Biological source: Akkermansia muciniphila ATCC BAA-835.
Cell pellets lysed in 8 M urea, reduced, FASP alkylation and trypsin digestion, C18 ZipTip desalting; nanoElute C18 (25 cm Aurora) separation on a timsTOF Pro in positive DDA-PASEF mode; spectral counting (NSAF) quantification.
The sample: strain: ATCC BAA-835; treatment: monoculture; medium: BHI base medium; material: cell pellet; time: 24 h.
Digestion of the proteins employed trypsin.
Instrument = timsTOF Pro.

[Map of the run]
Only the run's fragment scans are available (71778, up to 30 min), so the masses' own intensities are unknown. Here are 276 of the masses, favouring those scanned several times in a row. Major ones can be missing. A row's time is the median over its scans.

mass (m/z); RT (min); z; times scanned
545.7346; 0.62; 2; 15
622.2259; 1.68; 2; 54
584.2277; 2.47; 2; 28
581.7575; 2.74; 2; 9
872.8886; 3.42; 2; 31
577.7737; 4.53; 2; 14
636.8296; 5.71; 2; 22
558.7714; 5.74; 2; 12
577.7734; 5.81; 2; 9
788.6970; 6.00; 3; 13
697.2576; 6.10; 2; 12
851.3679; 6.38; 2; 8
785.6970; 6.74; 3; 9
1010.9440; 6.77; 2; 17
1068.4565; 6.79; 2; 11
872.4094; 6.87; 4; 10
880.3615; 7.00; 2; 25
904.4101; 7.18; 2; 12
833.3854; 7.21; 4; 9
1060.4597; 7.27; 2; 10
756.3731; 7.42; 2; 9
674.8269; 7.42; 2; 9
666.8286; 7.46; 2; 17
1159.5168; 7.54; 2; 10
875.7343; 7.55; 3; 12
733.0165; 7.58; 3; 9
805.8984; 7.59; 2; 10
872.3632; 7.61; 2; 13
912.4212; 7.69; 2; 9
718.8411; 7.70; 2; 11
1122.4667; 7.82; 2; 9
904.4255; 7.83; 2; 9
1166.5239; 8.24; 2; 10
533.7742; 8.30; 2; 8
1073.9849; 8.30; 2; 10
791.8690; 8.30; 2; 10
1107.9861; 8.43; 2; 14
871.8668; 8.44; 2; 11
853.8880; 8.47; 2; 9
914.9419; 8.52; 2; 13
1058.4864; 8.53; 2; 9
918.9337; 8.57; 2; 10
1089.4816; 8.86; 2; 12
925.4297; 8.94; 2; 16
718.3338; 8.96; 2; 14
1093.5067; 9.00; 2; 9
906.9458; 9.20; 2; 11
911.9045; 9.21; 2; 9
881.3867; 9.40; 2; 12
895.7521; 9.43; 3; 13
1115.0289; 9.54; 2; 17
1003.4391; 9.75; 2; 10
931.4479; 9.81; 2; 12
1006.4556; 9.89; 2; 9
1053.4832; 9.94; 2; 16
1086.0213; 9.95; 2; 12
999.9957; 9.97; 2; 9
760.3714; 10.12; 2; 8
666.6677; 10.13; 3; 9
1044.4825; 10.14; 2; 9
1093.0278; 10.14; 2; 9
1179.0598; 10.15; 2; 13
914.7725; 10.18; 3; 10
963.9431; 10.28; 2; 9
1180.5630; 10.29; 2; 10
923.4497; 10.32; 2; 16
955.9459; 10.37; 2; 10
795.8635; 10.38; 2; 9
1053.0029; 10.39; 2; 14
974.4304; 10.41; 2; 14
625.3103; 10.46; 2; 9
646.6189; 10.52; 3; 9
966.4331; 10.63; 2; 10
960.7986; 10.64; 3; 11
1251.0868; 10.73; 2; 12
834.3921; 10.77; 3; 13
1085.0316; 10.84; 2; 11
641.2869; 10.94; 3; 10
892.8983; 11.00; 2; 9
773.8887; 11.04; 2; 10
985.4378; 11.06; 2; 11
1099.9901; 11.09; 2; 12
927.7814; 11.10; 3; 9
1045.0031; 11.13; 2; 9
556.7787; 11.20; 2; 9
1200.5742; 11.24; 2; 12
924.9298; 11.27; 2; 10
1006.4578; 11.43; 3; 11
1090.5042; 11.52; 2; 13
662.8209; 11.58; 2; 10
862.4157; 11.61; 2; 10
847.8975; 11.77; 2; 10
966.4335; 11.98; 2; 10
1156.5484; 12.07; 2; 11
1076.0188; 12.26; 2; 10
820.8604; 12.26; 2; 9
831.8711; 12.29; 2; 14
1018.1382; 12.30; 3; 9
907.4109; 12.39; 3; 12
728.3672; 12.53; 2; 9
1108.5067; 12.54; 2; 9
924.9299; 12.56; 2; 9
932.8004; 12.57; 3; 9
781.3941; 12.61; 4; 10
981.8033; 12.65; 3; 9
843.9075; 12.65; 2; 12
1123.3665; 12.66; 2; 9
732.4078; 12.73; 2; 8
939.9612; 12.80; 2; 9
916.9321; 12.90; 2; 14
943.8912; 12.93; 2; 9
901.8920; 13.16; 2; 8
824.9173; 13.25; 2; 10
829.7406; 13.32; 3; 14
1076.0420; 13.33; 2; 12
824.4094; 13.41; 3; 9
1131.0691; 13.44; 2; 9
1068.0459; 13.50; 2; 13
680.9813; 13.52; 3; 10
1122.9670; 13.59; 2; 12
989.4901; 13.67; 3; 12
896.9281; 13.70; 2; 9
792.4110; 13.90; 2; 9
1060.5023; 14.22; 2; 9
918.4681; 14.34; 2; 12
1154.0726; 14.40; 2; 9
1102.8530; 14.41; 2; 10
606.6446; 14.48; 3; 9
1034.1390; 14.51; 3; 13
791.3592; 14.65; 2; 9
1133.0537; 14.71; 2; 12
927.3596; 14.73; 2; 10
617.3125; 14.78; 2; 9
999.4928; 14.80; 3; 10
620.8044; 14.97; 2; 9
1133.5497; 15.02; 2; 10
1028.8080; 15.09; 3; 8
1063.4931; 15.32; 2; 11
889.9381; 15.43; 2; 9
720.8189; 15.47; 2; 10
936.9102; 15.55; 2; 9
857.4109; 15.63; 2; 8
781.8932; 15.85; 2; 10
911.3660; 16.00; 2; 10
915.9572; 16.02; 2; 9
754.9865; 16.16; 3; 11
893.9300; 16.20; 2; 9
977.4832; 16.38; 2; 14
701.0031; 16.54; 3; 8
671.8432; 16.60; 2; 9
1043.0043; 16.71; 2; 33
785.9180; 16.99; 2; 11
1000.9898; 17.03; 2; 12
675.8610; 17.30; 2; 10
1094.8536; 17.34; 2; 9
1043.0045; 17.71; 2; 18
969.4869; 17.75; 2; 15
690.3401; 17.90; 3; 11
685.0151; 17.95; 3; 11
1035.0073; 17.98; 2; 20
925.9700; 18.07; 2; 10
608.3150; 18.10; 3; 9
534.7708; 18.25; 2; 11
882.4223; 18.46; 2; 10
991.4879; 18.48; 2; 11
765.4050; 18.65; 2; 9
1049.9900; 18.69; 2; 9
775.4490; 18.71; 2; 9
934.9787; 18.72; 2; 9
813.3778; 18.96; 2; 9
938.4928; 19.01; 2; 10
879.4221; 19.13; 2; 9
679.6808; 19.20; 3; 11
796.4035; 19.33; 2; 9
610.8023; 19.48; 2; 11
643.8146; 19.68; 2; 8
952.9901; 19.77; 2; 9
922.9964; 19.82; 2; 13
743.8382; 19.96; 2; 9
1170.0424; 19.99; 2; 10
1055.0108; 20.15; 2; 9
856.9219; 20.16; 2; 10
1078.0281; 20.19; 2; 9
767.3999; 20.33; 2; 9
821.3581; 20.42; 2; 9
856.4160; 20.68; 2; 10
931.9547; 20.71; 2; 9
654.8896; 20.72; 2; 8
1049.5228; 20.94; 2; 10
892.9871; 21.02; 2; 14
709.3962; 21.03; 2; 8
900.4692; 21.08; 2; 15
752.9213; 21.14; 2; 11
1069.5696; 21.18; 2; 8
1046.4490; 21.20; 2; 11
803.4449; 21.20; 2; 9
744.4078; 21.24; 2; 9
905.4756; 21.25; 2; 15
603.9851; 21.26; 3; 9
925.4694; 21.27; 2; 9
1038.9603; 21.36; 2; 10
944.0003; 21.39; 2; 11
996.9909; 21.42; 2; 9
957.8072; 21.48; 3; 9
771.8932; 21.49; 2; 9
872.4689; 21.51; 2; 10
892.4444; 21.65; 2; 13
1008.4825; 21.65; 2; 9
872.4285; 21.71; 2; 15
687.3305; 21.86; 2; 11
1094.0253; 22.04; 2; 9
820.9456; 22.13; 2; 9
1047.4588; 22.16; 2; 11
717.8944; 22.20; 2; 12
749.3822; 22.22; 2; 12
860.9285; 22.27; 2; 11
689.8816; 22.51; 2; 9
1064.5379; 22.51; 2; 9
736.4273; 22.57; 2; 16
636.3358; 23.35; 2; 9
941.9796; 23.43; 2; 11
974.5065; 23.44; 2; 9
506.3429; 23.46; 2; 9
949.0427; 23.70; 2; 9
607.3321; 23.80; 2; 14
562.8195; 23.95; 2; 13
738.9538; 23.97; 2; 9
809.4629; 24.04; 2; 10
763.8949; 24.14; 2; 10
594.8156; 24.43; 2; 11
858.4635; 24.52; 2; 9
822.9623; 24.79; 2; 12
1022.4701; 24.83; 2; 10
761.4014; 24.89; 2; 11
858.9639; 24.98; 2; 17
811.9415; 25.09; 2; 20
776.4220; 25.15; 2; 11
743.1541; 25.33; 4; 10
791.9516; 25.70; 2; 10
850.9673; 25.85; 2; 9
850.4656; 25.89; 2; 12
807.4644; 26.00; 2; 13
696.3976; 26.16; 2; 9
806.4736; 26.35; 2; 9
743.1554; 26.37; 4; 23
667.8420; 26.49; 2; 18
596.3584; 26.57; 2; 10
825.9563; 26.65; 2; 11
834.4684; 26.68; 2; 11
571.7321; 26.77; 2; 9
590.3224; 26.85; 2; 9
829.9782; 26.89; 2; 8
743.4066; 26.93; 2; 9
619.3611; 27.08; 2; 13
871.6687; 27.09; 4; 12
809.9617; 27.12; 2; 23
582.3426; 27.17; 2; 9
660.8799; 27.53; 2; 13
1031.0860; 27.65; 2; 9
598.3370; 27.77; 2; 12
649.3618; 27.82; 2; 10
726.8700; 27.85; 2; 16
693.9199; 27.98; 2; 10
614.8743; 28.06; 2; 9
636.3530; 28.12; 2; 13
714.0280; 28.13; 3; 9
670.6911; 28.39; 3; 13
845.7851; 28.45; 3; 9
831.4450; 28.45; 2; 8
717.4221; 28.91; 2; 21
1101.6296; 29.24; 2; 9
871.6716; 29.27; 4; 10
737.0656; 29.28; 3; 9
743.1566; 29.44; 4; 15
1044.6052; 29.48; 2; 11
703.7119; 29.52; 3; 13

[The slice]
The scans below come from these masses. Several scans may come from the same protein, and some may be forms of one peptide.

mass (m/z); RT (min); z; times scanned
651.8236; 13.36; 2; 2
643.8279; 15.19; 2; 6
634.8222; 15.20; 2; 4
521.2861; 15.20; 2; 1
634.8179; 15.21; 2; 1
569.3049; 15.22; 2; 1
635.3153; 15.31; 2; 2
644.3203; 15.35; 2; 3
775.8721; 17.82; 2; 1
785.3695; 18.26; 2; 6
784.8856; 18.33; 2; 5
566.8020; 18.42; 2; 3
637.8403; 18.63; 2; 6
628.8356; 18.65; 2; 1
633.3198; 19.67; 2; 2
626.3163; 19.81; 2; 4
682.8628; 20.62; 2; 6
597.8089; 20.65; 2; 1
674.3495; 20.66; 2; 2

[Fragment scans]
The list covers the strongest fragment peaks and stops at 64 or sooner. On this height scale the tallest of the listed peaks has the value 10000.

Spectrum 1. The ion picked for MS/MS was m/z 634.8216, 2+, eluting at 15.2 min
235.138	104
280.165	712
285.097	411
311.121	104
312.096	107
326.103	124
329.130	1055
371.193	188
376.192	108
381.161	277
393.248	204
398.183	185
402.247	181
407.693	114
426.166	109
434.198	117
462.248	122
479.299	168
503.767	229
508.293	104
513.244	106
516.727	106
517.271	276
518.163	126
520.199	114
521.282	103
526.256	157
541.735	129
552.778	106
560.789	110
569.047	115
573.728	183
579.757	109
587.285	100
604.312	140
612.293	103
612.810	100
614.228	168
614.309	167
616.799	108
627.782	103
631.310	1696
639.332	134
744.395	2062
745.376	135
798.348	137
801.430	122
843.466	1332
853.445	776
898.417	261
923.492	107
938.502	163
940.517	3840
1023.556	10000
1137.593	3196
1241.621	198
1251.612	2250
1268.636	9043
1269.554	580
Best hit: MNT[-18.0106]PVLNDNLR
Estimated probability: 0.90
Source protein: YlbF family regulator (Amuc_1588, B2ULM1)
Ion assignments: 1023.56 [y9] | 1268.64 [p] | 940.52 [y8] | 1137.59 [y10] | 744.40 [y6] | 631.31 [y5] | 843.47 [y7] | 329.13 [b3] | 280.17 [int T[-18.0106]PV] | 517.27 [y4] | 503.77 [y9-17(2+)] | 393.25 [int T[-18.0106]PVL] | 402.25 [y3] | 462.25 [y8-17(2+)] | 560.79 [y10-17(2+)] | 312.10 [b3-17] | 923.49 [y8-17] | 311.12 [b3-18]

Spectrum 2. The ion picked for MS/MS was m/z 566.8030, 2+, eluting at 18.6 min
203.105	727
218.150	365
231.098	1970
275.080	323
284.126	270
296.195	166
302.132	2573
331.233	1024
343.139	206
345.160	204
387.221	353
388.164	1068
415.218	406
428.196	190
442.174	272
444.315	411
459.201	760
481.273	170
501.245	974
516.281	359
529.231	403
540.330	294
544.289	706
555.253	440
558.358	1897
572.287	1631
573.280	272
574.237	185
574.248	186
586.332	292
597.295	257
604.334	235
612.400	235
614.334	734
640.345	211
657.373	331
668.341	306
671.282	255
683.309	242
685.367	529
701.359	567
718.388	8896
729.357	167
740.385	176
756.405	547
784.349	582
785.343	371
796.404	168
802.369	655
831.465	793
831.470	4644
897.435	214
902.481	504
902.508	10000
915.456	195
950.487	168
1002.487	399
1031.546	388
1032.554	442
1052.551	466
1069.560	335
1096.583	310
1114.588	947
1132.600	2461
Best hit: TEALC[+57.0215]NLLAK
Estimated probability: 0.99
Source protein: YlbF family regulator (Amuc_1588, B2ULM1)
Ion assignments: 902.51 [y8] | 718.39 [y6] | 831.47 [y7] | 302.13 [b3] | 1132.60 [p] | 231.10 [b2] | 558.36 [y5] | 388.16 [int LC[+57.0215]N] | 331.23 [y3] | 501.25 [int LC[+57.0215]NL] | 459.20 [int ALC[+57.0215]N] | 203.11 [a2] | 802.37 [b7] | 784.35 [b7-18] | 701.36 [y6-17] | 1032.55 [y9 isotope] | 444.32 [y4] | 415.22 [b4] | 1031.55 [y9] | 785.34 [b7-17] | 218.15 [y2] | 516.28 [y9(2+)] | 387.22 [a4] | 275.08 [int C[+57.0215]N] | 284.13 [b3-18] | 671.28 [b6-18] | 897.44 [b8-18] | 345.16 [int ALC[+57.0215]] | 915.46 [b8]

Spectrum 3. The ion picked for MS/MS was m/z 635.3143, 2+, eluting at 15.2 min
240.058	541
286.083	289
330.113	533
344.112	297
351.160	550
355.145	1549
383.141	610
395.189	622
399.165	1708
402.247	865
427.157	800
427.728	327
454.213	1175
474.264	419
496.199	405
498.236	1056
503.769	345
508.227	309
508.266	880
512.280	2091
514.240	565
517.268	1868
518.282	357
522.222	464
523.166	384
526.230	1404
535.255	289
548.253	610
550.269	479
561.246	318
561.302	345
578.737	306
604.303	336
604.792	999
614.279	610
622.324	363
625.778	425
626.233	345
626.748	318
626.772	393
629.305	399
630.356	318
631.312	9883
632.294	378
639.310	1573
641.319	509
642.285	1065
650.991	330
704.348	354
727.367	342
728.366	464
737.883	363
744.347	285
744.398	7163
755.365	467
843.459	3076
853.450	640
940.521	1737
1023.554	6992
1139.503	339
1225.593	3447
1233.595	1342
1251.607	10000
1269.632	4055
Against scan 1, this peptide measures about 0.99 Da heavier. Shared peaks include scan 1's y3, y4, y5, y6, y7 and y8. Moved by the same mass: that scan's b3 to 330.11.
Best hit: MN[-17.0265]TPVLNDNLR
Estimated probability: 0.70
Source protein: YlbF family regulator (Amuc_1588, B2ULM1), if the peptide is right
Ion assignments: 631.31 [y5] | 744.40 [y6] | 1023.55 [y9-18] | 843.46 [y7] | 512.28 [y9-18(2+)] | 517.27 [y4] | 940.52 [y8] | 399.17 [a4] | 639.31 [b6] | 526.23 [b5] | 498.24 [a5] | 402.25 [y3] | 427.16 [b4] | 395.19 [int N[-17.0265]TPV] | 614.28 [y5-17] | 330.11 [b3] | 727.37 [y6-17] | 508.23 [b5-18]

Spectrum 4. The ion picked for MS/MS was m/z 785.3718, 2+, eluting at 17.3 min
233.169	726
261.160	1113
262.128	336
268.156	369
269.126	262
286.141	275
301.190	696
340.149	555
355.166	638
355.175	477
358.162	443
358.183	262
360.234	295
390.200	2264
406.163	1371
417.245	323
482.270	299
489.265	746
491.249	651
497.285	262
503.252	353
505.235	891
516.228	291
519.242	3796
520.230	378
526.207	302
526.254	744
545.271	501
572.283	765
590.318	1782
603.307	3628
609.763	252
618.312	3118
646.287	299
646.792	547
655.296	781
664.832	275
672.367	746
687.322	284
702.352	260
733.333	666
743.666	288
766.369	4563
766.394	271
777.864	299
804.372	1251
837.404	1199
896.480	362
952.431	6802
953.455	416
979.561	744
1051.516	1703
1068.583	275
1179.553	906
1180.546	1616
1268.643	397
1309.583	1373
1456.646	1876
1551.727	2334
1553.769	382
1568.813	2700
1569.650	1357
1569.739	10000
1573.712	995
Best hit: LFEEVN[+0.9840]AYGEELR
Estimated probability: 0.99
Source protein: YlbF family regulator (Amuc_1588, B2ULM1)
Ion assignments: 1569.74 [p] | 952.43 [y8] | 766.37 [y6] | 519.24 [b4] | 603.31 [y5] | 618.31 [b5] | 390.20 [b3] | 1456.65 [y12] | 590.32 [a5] | 1180.55 [y10] | 1309.58 [y11] | 804.37 [b7] | 837.40 [y7] | 261.16 [b2] | 655.30 [y11(2+)] | 526.25 [y9(2+)] | 733.33 [b6] | 491.25 [a4] | 340.15 [int EEV-18] | 358.16 [int EEV] | 417.25 [y3] | 646.29 [y11-18(2+)] | 286.14 [int VN[+0.9840]A]

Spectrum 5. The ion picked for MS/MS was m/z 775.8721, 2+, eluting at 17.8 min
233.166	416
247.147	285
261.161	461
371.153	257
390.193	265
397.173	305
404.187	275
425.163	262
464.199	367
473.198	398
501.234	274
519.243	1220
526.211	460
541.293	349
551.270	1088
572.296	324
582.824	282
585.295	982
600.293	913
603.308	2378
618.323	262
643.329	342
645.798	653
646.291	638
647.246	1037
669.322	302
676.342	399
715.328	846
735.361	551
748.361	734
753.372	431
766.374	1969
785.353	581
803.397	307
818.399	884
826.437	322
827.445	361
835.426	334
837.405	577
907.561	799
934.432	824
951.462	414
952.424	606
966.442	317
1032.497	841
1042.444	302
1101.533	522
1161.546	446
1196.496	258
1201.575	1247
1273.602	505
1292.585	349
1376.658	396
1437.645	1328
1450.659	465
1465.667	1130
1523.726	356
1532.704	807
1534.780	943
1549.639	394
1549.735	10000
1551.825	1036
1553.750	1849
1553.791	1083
Best hit: none found

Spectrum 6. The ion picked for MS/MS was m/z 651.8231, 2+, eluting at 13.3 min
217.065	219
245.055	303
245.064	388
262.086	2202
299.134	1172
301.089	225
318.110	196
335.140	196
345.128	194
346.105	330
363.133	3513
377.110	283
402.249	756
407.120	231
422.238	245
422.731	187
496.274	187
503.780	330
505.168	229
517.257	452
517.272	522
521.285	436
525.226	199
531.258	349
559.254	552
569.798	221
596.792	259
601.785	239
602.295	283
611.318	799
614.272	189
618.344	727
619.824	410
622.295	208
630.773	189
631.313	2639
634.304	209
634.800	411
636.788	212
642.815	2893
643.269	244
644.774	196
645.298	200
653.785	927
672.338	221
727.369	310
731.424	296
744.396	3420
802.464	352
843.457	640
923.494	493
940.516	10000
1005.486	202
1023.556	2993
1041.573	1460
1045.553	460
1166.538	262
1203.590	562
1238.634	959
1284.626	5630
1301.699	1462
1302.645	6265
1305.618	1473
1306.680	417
Against scan 1, this peptide measures about 34.00 Da heavier. Recurring here: scan 1's y3, y4, y5, y6, y7 and y8. Moved by the same mass: that scan's b3 to 363.13.
Best hit: M[+15.9949]NTPVLNDNLR
Estimated probability: 0.99
Source protein: YlbF family regulator (Amuc_1588, B2ULM1)
Ion assignments: 940.52 [y8] | 1302.65 [p] | 363.13 [b3] | 744.40 [y6] | 1023.56 [y9-18] | 642.82 [p-18(2+)] | 631.31 [y5] | 262.09 [b2] | 1041.57 [y9] | 299.13 [b3-64] | 402.25 [y3] | 843.46 [y7] | 559.25 [b5] | 517.27 [y4] | 923.49 [y8-17] | 521.29 [y9(2+)] | 619.82 [p-64(2+)] | 531.26 [a5] | 346.11 [b3-17] | 727.37 [y6-17] | 245.06 [b2-17] | 422.24 [y7(2+)] | 569.80 [y10-17(2+)] | 672.34 [b6] | 335.14 [a3] | 345.13 [b3-18]

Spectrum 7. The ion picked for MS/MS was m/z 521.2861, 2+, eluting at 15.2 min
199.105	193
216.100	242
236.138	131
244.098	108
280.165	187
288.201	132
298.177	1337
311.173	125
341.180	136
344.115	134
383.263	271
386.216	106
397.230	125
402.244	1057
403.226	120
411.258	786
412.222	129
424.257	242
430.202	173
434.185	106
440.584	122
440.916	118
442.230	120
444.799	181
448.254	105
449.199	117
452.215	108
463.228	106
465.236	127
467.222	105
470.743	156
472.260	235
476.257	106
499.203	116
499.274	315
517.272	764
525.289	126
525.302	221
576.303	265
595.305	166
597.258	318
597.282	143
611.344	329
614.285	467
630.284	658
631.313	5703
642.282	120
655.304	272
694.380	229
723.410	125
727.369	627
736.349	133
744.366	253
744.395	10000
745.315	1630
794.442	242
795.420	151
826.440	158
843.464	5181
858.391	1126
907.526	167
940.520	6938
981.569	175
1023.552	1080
Compared with scan 1, this peptide measures about 227.07 Da lighter. Recurring here: scan 1's y3, y4, y5, y6, y7 and y8.
Best hit: TPVLNDNLR
Estimated probability: 0.99
Source protein: YlbF family regulator (Amuc_1588, B2ULM1)
Ion assignments: 744.40 [y6] | 940.52 [y8] | 631.31 [y5] | 843.46 [y7] | 298.18 [b3] | 402.24 [y3] | 411.26 [b4] | 517.27 [y4] | 727.37 [y6-17] | 614.29 [y5-17] | 383.26 [a4] | 525.30 [b5] | 199.11 [b2] | 280.17 [b3-18] | 826.44 [y7-17] | 736.35 [b7-18] | 288.20 [y2] | 442.23 [int VLND]

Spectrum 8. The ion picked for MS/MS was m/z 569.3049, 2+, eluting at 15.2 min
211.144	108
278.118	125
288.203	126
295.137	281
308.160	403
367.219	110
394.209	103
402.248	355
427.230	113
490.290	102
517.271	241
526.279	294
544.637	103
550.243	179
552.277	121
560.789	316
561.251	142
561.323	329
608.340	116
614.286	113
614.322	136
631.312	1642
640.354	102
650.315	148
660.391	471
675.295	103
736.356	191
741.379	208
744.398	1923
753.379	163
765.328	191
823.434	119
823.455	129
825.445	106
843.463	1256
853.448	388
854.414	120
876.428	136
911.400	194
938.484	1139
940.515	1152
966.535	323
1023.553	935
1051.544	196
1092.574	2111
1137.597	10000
Compared with scan 1, this peptide measures about 131.03 Da lighter. Shared peaks include that scan's y3, y4, y5, y6, y7, y8 and y9.
Best hit: NT[-18.0106]PVLNDNLR
Estimated probability: 0.90
Source protein: YlbF family regulator (Amuc_1588, B2ULM1)
Ion assignments: 1137.60 [p] | 744.40 [y6] | 631.31 [y5] | 843.46 [y7] | 940.52 [y8] | 1023.55 [y9] | 402.25 [y3] | 560.79 [p-17(2+)] | 295.14 [b3] | 517.27 [y4] | 736.36 [b7] | 288.20 [y2] | 614.29 [y5-17] | 825.45 [y7-18] | 394.21 [b4]

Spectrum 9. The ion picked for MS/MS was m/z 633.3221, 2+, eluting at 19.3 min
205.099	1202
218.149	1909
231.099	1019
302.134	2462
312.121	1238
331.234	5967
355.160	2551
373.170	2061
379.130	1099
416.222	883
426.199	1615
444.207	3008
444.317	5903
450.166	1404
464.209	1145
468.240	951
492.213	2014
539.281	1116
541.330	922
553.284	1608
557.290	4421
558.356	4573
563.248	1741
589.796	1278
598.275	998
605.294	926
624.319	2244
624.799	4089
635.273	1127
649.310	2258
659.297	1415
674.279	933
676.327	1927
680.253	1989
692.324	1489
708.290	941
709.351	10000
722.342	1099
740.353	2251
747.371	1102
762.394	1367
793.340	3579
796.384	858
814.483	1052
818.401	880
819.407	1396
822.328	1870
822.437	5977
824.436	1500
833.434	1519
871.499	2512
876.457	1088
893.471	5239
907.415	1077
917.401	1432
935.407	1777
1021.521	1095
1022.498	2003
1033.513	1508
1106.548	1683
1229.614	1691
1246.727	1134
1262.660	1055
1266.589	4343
Relative to scan 2, this peptide measures about 133.04 Da heavier. Shared peaks include that scan's y2, y3, y4 and y5. Moved by the same mass: scan 2's b7 to 935.41 (b9 here).
Best hit: AATEALC[+47.9847]NLLAK
Estimated probability: 0.90
Source protein: YlbF family regulator (Amuc_1588, B2ULM1)
Ion assignments: 709.35 [y6] | 822.44 [y7] | 331.23 [y3] | 444.32 [y4] | 893.47 [y8] | 558.36 [y5] | 557.29 [b6] | 444.21 [b5] | 355.16 [b4-18] | 302.13 [int ATE] | 624.32 [p-18(2+)] | 373.17 [b4] | 492.21 [int LC[+47.9847]NL] | 218.15 [y2] | 822.33 [b8] | 935.41 [b9] | 1106.55 [y10-17] | 426.20 [b5-18] | 553.28 [y10-18(2+)] | 692.32 [y6-17] | 917.40 [b9-18] | 450.17 [int ALC[+47.9847]N] | 539.28 [b6-18] | 379.13 [int LC[+47.9847]N] | 876.46 [y8-17] | 907.42 [a9] | 231.10 [int TE] | 708.29 [b7] | 541.33 [y5-17]

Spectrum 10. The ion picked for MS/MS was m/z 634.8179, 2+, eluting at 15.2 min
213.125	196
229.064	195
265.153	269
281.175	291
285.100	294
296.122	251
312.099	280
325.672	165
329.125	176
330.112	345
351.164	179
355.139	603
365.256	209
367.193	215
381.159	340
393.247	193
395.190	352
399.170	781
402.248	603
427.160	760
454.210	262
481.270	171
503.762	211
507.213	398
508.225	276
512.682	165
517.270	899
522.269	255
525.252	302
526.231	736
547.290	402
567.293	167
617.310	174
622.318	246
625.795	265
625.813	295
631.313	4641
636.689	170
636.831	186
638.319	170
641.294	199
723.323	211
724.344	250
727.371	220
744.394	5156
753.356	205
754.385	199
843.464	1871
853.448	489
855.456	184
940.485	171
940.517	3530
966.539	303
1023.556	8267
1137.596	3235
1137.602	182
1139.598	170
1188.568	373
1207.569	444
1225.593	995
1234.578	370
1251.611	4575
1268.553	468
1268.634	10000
The same precursor as scan 1 and at about the same time. The peaks in common include scan 1's y3, y4, y5, y6, y7, y8, y9 and y10.
Best hit: MNT[-18.0106]PVLNDNLR
Estimated probability: 0.90
Source protein: YlbF family regulator (Amuc_1588, B2ULM1)
Ion assignments: 1268.63 [p] | 1023.56 [y9] | 744.39 [y6] | 631.31 [y5] | 940.52 [y8] | 843.46 [y7] | 517.27 [y4] | 402.25 [y3] | 525.25 [b5] | 625.81 [p-18(2+)] | 312.10 [b3-17] | 508.23 [b5-17] | 727.37 [y6-17] | 503.76 [y9-17(2+)] | 229.06 [b2-17] | 393.25 [int T[-18.0106]PVL] | 1137.60 [y10] | 329.13 [b3]

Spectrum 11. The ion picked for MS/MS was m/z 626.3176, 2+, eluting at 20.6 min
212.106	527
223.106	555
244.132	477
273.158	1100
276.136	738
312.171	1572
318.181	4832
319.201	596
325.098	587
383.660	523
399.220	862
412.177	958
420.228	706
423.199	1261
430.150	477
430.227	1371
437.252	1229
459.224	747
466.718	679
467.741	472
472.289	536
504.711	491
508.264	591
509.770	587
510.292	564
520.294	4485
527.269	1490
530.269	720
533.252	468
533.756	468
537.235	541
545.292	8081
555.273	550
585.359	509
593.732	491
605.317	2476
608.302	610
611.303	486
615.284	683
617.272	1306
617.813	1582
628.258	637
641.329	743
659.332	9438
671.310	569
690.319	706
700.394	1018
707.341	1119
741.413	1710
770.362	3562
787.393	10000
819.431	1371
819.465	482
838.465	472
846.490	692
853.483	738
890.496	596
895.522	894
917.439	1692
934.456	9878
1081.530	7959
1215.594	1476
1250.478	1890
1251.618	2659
Best hit: GLFFQNPEATK
Estimated probability: 0.99
Source protein: YlbF family regulator (Amuc_1588, B2ULM1)
Ion assignments: 787.39 [y7] | 934.46 [y8] | 659.33 [y6] | 545.29 [y5] | 1081.53 [y9] | 318.18 [b3] | 770.36 [y7-17] | 917.44 [y8-17] | 617.81 [p-17(2+)] | 430.23 [y4-18] | 423.20 [int FFQ] | 707.34 [b6] | 459.22 [y8-17(2+)] | 641.33 [y6-18] | 276.14 [int FQ] | 690.32 [b6-17] | 319.20 [y3] | 467.74 [y8(2+)]

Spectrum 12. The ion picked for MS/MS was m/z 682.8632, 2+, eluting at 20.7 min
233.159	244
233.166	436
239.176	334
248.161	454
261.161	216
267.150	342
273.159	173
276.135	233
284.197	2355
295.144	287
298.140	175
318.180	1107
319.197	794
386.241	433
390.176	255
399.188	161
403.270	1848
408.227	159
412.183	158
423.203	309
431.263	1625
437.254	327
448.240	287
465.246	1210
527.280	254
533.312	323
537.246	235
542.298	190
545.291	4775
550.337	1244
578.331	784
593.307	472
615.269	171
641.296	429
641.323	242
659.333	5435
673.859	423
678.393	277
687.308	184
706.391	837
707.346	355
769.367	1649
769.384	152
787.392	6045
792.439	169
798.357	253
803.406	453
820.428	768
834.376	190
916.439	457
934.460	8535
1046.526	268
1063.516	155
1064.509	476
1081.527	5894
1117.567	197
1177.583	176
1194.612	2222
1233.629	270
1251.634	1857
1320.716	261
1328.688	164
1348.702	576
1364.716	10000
Against scan 11, the neutral mass is about 113.09 Da heavier. The peaks in common include scan 11's y3, y5, y6, y7, y8 and y9. Moved by the same mass: scan 11's b3 to 431.26 (b4 here), b6 to 820.43 (b7 here).
Best hit: IGLFFQNPEATK
Estimated probability: 0.99
Source protein: YlbF family regulator (Amuc_1588, B2ULM1)
Ion assignments: 1364.72 [p] | 934.46 [y8] | 787.39 [y7] | 1081.53 [y9] | 659.33 [y6] | 545.29 [y5] | 284.20 [b3] | 1194.61 [y10] | 1251.63 [y11] | 403.27 [a4] | 431.26 [b4] | 550.34 [a5] | 465.25 [int GLFF] | 318.18 [int GLF] | 706.39 [b6] | 319.20 [y3] | 578.33 [b5] | 820.43 [b7] | 1064.51 [y9-17] | 248.16 [y2] | 803.41 [b7-17] | 233.17 [int LF-28] | 673.86 [p-18(2+)] | 267.15 [int FF-28] | 423.20 [int FFQ] | 448.24 [y4] | 295.14 [int FF] | 678.39 [a6] | 1233.63 [y11-18] | 1046.53 [b9] | 390.18 [int FQN] | 527.28 [y5-18] | 641.32 [y6-18] | 537.25 [int FFQN] | 276.14 [int FQ] | 261.16 [int LF] | 1117.57 [b10] | 1177.58 [y10-17] | 298.14 [int PEA] | 792.44 [a7] | 399.19 [int PEAT] | 408.23 [int LFF] | 412.18 [int NPEA] | 1063.52 [y9-18] | 769.38 [y7-18]

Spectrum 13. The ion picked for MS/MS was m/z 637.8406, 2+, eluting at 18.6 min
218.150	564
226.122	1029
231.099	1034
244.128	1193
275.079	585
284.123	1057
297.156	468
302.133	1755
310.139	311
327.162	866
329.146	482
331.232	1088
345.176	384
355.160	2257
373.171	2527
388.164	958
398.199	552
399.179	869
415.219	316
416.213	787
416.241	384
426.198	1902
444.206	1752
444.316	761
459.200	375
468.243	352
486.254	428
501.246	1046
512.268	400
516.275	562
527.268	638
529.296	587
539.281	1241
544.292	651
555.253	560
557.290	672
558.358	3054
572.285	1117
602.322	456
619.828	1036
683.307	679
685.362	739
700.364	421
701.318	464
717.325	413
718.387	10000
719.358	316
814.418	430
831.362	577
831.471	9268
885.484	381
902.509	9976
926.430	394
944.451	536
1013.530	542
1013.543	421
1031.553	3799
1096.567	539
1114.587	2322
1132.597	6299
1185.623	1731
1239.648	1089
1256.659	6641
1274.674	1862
Compared with scan 9, the neutral mass is about 9.04 Da heavier. Shared peaks include that scan's b4, b5, b6, y2, y3, y4 and y5. Shifted by that mass: that scan's b7 to 717.33, b8 to 831.36, b9 to 944.45, y6 to 718.39, y7 to 831.47.
Best hit: AATEALC[+57.0215]NLLAK
Estimated probability: 0.99
Source protein: YlbF family regulator (Amuc_1588, B2ULM1)
Ion assignments: 718.39 [y6] | 902.51 [y8] | 831.47 [y7] | 1132.60 [y10] | 1031.55 [y9] | 558.36 [y5] | 373.17 [b4] | 1114.59 [y10-18] | 355.16 [b4-18] | 426.20 [b5-18] | 1274.67 [p] | 302.13 [int ATE] | 444.21 [b5] | 1185.62 [y11-18] | 539.28 [b6-18] | 244.13 [b3] | 331.23 [y3] | 284.12 [int ATE-18] | 501.25 [int LC[+57.0215]NL] | 388.16 [int LC[+57.0215]N] | 416.21 [a5] | 444.32 [y4] | 557.29 [b6] | 529.30 [a6] | 275.08 [int C[+57.0215]N] | 831.36 [b8] | 218.15 [y2] | 516.28 [y9(2+)] | 944.45 [b9] | 602.32 [y11(2+)] | 1013.54 [y9-18] | 717.33 [b7] | 926.43 [b9-18] | 345.18 [a4] | 416.24 [y7(2+)] | 885.48 [y8-17] | 459.20 [int ALC[+57.0215]N] | 415.22 [int TEAL]

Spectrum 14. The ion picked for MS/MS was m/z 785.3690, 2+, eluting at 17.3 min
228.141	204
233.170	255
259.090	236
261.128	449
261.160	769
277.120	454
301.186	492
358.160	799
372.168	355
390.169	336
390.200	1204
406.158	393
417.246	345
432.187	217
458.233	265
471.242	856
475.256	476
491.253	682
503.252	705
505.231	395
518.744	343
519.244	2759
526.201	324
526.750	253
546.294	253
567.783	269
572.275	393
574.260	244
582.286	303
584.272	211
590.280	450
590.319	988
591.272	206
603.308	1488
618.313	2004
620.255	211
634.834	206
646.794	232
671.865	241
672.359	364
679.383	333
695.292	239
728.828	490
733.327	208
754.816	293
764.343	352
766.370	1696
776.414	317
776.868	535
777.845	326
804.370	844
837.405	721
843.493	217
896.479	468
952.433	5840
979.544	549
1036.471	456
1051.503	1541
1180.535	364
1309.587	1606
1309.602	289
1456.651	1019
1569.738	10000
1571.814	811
The same precursor as scan 4 and at about the same time. The peaks in common include scan 4's y3, y5, y6, y7, y8, y10, y11 and y12.
Best hit: LFEEVN[+0.9840]AYGEELR
Estimated probability: 0.99
Source protein: YlbF family regulator (Amuc_1588, B2ULM1)
Ion assignments: 1569.74 [p] | 952.43 [y8] | 519.24 [b4] | 618.31 [b5] | 766.37 [y6] | 1309.59 [y11] | 1051.50 [y9] | 603.31 [y5] | 390.20 [b3] | 1456.65 [y12] | 590.32 [a5] | 804.37 [b7] | 358.16 [int EEV] | 261.16 [b2] | 837.41 [y7] | 776.87 [p-17(2+)] | 728.83 [y12(2+)] | 277.12 [int FE] | 505.23 [int FEEV] | 406.16 [int FEE] | 1180.54 [y10] | 417.25 [y3] | 546.29 [y4] | 259.09 [int EE] | 646.79 [y11-17(2+)] | 733.33 [b6]

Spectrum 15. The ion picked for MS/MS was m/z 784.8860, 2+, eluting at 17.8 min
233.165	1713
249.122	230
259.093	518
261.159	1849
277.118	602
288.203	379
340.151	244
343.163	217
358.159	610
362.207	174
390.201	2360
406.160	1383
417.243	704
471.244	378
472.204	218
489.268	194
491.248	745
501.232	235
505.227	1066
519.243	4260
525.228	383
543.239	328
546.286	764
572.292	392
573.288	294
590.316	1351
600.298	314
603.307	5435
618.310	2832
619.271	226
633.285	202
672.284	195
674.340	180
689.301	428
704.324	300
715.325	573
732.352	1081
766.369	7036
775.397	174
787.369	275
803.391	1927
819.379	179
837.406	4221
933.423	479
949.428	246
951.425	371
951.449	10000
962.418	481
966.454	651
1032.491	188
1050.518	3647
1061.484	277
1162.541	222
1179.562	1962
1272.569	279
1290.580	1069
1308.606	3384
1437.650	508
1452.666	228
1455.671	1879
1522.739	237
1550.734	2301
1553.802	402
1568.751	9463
Relative to scan 14, this peptide measures about 0.97 Da lighter. Shared peaks include scan 14's b3, b4, b5, y3, y4, y5, y6 and y7. Shifted by that mass: that scan's b6 to 732.35, b7 to 803.39, y8 to 951.45, y9 to 1050.52, y10 to 1179.56.
Best hit: LFEEVNAYGEELR
Estimated probability: 0.90
Source protein: YlbF family regulator (Amuc_1588, B2ULM1)
Ion assignments: 951.45 [y8] | 1568.75 [p] | 766.37 [y6] | 603.31 [y5] | 519.24 [b4] | 837.41 [y7] | 1050.52 [y9] | 1308.61 [y11] | 618.31 [b5] | 390.20 [b3] | 1179.56 [y10] | 803.39 [b7] | 1455.67 [y12] | 261.16 [b2] | 233.17 [a2] | 406.16 [int FEE] | 590.32 [a5] | 732.35 [b6] | 1290.58 [y11-18] | 505.23 [int FEEV] | 546.29 [y4] | 491.25 [a4] | 417.24 [y3] | 966.45 [b8] | 358.16 [int EEV] | 277.12 [int FE] | 715.33 [b6-17] | 259.09 [int EE] | 1437.65 [y12-18] | 288.20 [y2] | 600.30 [b5-18] | 949.43 [b8-17] | 340.15 [int EEV-18] | 501.23 [b4-18] | 249.12 [int FE-28] | 1162.54 [y10-17] | 472.20 [int EEVN] | 343.16 [int EVN] | 362.21 [a3] | 775.40 [a7]

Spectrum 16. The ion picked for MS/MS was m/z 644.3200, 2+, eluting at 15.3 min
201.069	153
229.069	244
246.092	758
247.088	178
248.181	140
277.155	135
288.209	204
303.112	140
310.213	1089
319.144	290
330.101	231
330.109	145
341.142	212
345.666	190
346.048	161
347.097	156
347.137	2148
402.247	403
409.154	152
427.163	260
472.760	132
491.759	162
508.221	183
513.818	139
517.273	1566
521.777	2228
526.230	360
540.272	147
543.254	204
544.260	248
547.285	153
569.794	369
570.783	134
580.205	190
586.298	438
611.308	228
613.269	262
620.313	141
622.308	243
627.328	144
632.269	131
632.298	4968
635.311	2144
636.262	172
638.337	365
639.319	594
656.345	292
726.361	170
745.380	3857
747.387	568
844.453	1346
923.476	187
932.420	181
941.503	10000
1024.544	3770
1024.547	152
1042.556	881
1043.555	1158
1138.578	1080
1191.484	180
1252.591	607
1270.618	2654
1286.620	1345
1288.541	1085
Compared with scan 1, this peptide measures about 19.00 Da heavier. Recurring here: scan 1's y3 and y4. Shifted by that mass: scan 1's y9 to 1042.56.
Best hit: MNTPVLN[+0.9840]DNLR
Estimated probability: 0.99
Source protein: YlbF family regulator (Amuc_1588, B2ULM1)
Ion assignments: 941.50 [y8] | 632.30 [y5] | 745.38 [y6] | 1024.54 [y9-18] | 521.78 [y9(2+)] | 347.14 [b3] | 635.31 [p-18(2+)] | 517.27 [y4] | 844.45 [y7] | 310.21 [int PVL] | 1138.58 [y10-18] | 1042.56 [y9] | 246.09 [b2] | 639.32 [b6-17] | 402.25 [y3] | 569.79 [y10-18(2+)] | 638.34 [b6-18] | 526.23 [b5-17] | 656.35 [b6] | 319.14 [a3] | 427.16 [b4-17] | 543.25 [b5] | 330.11 [b3-17]

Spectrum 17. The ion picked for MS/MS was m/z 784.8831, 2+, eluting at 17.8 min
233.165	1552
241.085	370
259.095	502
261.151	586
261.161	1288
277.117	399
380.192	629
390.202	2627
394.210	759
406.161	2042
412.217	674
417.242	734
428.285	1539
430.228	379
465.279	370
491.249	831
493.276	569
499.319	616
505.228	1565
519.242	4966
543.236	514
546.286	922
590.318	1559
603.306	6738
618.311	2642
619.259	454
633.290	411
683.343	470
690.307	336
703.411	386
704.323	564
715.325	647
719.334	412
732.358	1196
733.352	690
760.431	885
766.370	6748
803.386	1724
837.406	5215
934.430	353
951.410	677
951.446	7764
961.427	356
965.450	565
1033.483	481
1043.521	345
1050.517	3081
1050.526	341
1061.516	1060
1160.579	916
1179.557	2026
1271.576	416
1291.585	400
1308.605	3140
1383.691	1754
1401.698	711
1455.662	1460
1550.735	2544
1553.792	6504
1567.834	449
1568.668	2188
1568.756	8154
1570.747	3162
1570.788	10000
Same precursor as scan 15 and at about the same time. Recurring here: that scan's y5, y6, y7, y8, y9, y10, y11 and y12.
Best hit: LFEEVNAYGEELR
Estimated probability: 0.99
Source protein: YlbF family regulator (Amuc_1588, B2ULM1)
Ion assignments: 1568.76 [p] | 951.45 [y8] | 766.37 [y6] | 603.31 [y5] | 837.41 [y7] | 519.24 [b4] | 1308.61 [y11] | 1050.52 [y9] | 618.31 [b5] | 390.20 [b3] | 406.16 [int FEE] | 1179.56 [y10] | 803.39 [b7] | 505.23 [int FEEV] | 590.32 [a5] | 233.17 [a2] | 1455.66 [y12] | 261.16 [b2] | 732.36 [b6] | 546.29 [y4] | 491.25 [a4] | 417.24 [y3] | 715.33 [b6-17] | 1033.48 [y9-17] | 719.33 [y12-18(2+)] | 1291.59 [y11-17] | 277.12 [int FE] | 934.43 [y8-17]

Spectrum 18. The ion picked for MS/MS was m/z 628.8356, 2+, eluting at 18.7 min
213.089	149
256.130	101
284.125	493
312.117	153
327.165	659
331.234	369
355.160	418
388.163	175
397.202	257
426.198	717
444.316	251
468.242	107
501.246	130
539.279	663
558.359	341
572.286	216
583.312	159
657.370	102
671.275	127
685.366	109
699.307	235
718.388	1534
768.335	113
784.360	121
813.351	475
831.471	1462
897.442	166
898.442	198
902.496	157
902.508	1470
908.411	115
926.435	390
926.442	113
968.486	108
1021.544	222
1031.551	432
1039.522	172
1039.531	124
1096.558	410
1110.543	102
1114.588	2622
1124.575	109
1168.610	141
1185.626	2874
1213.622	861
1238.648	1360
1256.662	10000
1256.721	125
Against scan 13, the neutral mass is about 18.01 Da lighter. Shared peaks include scan 13's y3, y4, y5, y6, y7, y8 and y9. Shifted by that mass: that scan's b4 to 355.16, b5 to 426.20, b6 to 539.28, b7 to 699.31, b8 to 813.35.
Best hit: AAT[-18.0106]EALC[+57.0215]NLLAK
Estimated probability: 0.90
Source protein: YlbF family regulator (Amuc_1588, B2ULM1)
Ion assignments: 1256.66 [p] | 1185.63 [y11] | 1114.59 [y10] | 718.39 [y6] | 902.51 [y8] | 831.47 [y7] | 426.20 [b5] | 539.28 [b6] | 327.17 [a4] | 284.13 [int AT[-18.0106]E] | 813.35 [b8] | 1031.55 [y9] | 355.16 [b4] | 331.23 [y3] | 558.36 [y5] | 444.32 [y4] | 699.31 [b7] | 898.44 [a9] | 388.16 [int LC[+57.0215]N] | 1039.52 [b10] | 501.25 [int LC[+57.0215]NL] | 926.44 [b9]

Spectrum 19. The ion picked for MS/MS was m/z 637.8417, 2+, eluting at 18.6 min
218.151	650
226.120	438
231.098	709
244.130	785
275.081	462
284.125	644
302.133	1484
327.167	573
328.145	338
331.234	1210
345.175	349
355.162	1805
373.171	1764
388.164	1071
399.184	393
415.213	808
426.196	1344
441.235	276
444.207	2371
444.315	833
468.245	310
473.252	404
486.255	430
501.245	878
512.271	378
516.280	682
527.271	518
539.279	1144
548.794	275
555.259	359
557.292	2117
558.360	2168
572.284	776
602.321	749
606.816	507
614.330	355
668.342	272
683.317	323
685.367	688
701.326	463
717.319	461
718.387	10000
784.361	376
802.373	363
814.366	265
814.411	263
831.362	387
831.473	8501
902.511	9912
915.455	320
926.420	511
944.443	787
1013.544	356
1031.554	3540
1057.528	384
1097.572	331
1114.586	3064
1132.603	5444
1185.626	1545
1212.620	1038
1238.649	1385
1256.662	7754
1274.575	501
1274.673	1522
Same precursor as scan 13 and at about the same time. Recurring here: scan 13's y5, y6, y7, y8, y9, y9(2+), y10 and y11(2+).
Best hit: AATEALC[+57.0215]NLLAK
Estimated probability: 0.99
Source protein: YlbF family regulator (Amuc_1588, B2ULM1)
Ion assignments: 718.39 [y6] | 902.51 [y8] | 831.47 [y7] | 1132.60 [y10] | 1031.55 [y9] | 1114.59 [y10-18] | 444.21 [b5] | 558.36 [y5] | 557.29 [b6] | 355.16 [b4-18] | 373.17 [b4] | 1185.63 [y11-18] | 1274.67 [p] | 302.13 [int ATE] | 426.20 [b5-18] | 331.23 [y3] | 539.28 [b6-18] | 388.16 [int LC[+57.0215]N] | 501.25 [int LC[+57.0215]NL] | 444.32 [y4] | 944.44 [b9] | 244.13 [b3] | 602.32 [y11(2+)] | 231.10 [int TE] | 516.28 [y9(2+)] | 218.15 [y2] | 284.13 [int ATE-18] | 275.08 [int C[+57.0215]N] | 717.32 [b7] | 226.12 [b3-18] | 831.36 [b8] | 1057.53 [b10] | 1013.54 [y9-18] | 345.18 [a4]

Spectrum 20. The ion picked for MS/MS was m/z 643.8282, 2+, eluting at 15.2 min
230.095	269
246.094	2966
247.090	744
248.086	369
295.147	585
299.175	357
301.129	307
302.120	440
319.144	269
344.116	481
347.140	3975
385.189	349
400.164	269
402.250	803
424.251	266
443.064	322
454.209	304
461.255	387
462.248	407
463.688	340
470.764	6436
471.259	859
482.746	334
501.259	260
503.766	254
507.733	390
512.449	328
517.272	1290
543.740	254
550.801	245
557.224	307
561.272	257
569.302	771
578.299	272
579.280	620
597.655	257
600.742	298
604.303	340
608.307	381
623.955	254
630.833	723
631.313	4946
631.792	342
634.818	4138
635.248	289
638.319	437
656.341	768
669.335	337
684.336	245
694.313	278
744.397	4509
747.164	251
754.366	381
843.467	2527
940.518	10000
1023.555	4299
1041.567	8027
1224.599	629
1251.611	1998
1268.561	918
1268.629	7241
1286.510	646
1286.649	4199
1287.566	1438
Compared with scan 16, this peptide measures about 0.98 Da lighter. Shared peaks include scan 16's b2, b3, b6, y3 and y4. Shifted by that mass: that scan's y5 to 631.31, y6 to 744.40, y7 to 843.47, y8 to 940.52, y9 to 1041.57.
Best hit: MNTPVLNDNLR
Estimated probability: 0.99
Source protein: YlbF family regulator (Amuc_1588, B2ULM1)
Ion assignments: 940.52 [y8] | 1041.57 [y9] | 470.76 [y8(2+)] | 631.31 [y5] | 744.40 [y6] | 1023.56 [y9-18] | 1286.65 [p] | 634.82 [p-18(2+)] | 347.14 [b3] | 246.09 [b2] | 843.47 [y7] | 517.27 [y4] | 402.25 [y3] | 569.30 [y10-18(2+)] | 656.34 [b6] | 462.25 [y8-17(2+)] | 578.30 [y10(2+)] | 319.14 [a3]

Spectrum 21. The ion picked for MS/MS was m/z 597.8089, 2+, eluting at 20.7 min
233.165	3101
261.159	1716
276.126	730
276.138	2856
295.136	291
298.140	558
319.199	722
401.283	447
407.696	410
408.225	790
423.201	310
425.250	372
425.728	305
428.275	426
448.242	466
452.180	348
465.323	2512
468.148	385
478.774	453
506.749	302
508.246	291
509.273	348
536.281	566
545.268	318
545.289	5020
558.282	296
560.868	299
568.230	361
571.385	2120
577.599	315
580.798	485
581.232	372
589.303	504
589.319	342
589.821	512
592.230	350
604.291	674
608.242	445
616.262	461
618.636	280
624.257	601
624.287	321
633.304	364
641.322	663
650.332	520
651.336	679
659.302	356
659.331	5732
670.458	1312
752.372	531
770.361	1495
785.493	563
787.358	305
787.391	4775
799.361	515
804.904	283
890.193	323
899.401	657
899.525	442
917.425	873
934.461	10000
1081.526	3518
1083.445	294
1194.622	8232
Compared with scan 11, the neutral mass is about 57.02 Da lighter. Shared peaks include scan 11's y3, y5, y6, y7, y8 and y9. Shifted by that mass: scan 11's b3 to 261.16 (b2 here), b6 to 650.33 (b5 here).
Best hit: LFFQNPEATK
Estimated probability: 0.99
Source protein: YlbF family regulator (Amuc_1588, B2ULM1)
Ion assignments: 934.46 [y8] | 659.33 [y6] | 545.29 [y5] | 787.39 [y7] | 1081.53 [y9] | 233.17 [a2] | 261.16 [b2] | 770.36 [y7-17] | 917.43 [y8-17] | 408.23 [b3] | 319.20 [y3] | 641.32 [y6-18] | 536.28 [b4] | 298.14 [int PEA] | 650.33 [b5] | 589.30 [p-17(2+)] | 448.24 [y4] | 633.30 [b5-17] | 423.20 [int FFQ]

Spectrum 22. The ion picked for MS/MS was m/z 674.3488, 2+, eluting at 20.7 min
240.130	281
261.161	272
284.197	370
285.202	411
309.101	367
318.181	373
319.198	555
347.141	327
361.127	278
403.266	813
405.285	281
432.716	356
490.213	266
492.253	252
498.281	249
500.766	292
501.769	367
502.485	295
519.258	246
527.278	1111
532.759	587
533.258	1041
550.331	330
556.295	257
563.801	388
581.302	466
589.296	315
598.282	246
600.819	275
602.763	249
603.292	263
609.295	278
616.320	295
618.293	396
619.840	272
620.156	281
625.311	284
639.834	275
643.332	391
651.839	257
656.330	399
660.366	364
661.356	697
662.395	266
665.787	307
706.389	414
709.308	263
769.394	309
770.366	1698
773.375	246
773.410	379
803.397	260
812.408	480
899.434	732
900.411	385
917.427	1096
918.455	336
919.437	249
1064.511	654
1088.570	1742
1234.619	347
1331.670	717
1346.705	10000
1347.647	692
Relative to scan 12, the neutral mass is about 17.03 Da lighter. The peaks in common include scan 12's b3, b6 and y3. Shifted by that mass: that scan's b7 to 803.40, y7 to 770.37, y8 to 917.43, y9 to 1064.51, y11 to 1234.62.
Best hit: IGLFFQN[-17.0265]PEATK
Estimated probability: 0.70
Source protein: YlbF family regulator (Amuc_1588, B2ULM1), if the peptide is right
Ion assignments: 770.37 [y7] | 527.28 [y5-18] | 917.43 [y8] | 899.43 [y8-18] | 1064.51 [y9] | 532.76 [y9(2+)] | 319.20 [y3] | 706.39 [b6] | 900.41 [y8-17] | 318.18 [int GLF] | 284.20 [b3] | 1234.62 [y11] | 589.30 [y10(2+)] | 609.30 [y11-17(2+)] | 803.40 [b7]

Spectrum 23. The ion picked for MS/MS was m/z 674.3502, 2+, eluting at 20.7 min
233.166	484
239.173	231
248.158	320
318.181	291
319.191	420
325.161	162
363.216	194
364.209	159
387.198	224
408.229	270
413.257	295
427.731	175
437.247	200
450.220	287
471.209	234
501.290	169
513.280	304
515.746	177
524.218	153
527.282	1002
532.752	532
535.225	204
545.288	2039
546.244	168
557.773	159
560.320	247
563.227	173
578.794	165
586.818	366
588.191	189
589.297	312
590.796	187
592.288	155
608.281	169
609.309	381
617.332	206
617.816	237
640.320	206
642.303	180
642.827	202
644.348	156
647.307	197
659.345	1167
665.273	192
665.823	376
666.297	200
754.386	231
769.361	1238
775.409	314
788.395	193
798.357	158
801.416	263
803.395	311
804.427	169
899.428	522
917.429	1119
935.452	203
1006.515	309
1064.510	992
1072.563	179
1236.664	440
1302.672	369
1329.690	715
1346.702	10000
Relative to scan 12, the neutral mass is about 17.03 Da lighter. Recurring here: that scan's y2, y3 and y5. Moved by the same mass: that scan's b7 to 803.40, y6 to 642.30, y8 to 917.43, y9 to 1064.51.
Best hit: IGLFFQN[-17.0265]PEATK
Estimated probability: 0.55
Other possibilities: IGLFFQ[-17.0265]NPEATK, 0.20
Source protein: YlbF family regulator (Amuc_1588, B2ULM1), if the peptide is right
Ion assignments (best match): 545.29 [y5] | 917.43 [y8] | 527.28 [y5-18] | 1064.51 [y9] | 532.75 [y9(2+)] | 899.43 [y8-18] | 319.19 [y3] | 665.82 [p-17(2+)] | 248.16 [y2] | 775.41 [a7] | 589.30 [y10(2+)] | 803.40 [b7] | 413.26 [b4-18] | 318.18 [int GLF] | 450.22 [y8-18(2+)] | 560.32 [b5-18] | 617.82 [y11(2+)] | 642.30 [y6]

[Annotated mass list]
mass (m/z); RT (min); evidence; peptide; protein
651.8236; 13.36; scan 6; M[+15.9949]NTPVLNDNLR; YlbF family regulator (B2ULM1)
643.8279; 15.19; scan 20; MNTPVLNDNLR; YlbF family regulator (B2ULM1)
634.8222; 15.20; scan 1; MNT[-18.0106]PVLNDNLR; YlbF family regulator (B2ULM1)
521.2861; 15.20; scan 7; TPVLNDNLR; YlbF family regulator (B2ULM1)
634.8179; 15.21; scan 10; MNT[-18.0106]PVLNDNLR; YlbF family regulator (B2ULM1)
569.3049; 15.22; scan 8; NT[-18.0106]PVLNDNLR; YlbF family regulator (B2ULM1)
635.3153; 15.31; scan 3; MN[-17.0265]TPVLNDNLR (uncertain); YlbF family regulator (B2ULM1), if the peptide is right
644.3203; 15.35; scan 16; MNTPVLN[+0.9840]DNLR; YlbF family regulator (B2ULM1)
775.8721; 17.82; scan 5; no label; -
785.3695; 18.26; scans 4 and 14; LFEEVN[+0.9840]AYGEELR; YlbF family regulator (B2ULM1)
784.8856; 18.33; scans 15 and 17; LFEEVNAYGEELR; YlbF family regulator (B2ULM1)
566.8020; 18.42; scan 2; TEALC[+57.0215]NLLAK; YlbF family regulator (B2ULM1)
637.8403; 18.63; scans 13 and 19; AATEALC[+57.0215]NLLAK; YlbF family regulator (B2ULM1)
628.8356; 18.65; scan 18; AAT[-18.0106]EALC[+57.0215]NLLAK; YlbF family regulator (B2ULM1)
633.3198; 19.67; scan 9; AATEALC[+47.9847]NLLAK; YlbF family regulator (B2ULM1)
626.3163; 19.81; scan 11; GLFFQNPEATK; YlbF family regulator (B2ULM1)
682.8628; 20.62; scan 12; IGLFFQNPEATK; YlbF family regulator (B2ULM1)
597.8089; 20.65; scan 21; LFFQNPEATK; YlbF family regulator (B2ULM1)
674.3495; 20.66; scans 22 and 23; IGLFFQN[-17.0265]PEATK (uncertain); YlbF family regulator (B2ULM1), if the peptide is right

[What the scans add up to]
- Scans 1, 2, 4, 6, 7, 8, 9, 10, 11, 12, 13, 14, 15, 16, 17, 18, 19, 20 and 21: 9 peptides of YlbF family regulator (Amuc_1588, B2ULM1). These scans cover residues 1-23 and 34-58 of its 169 residues. Scans 3, 22 and 23 may belong here too.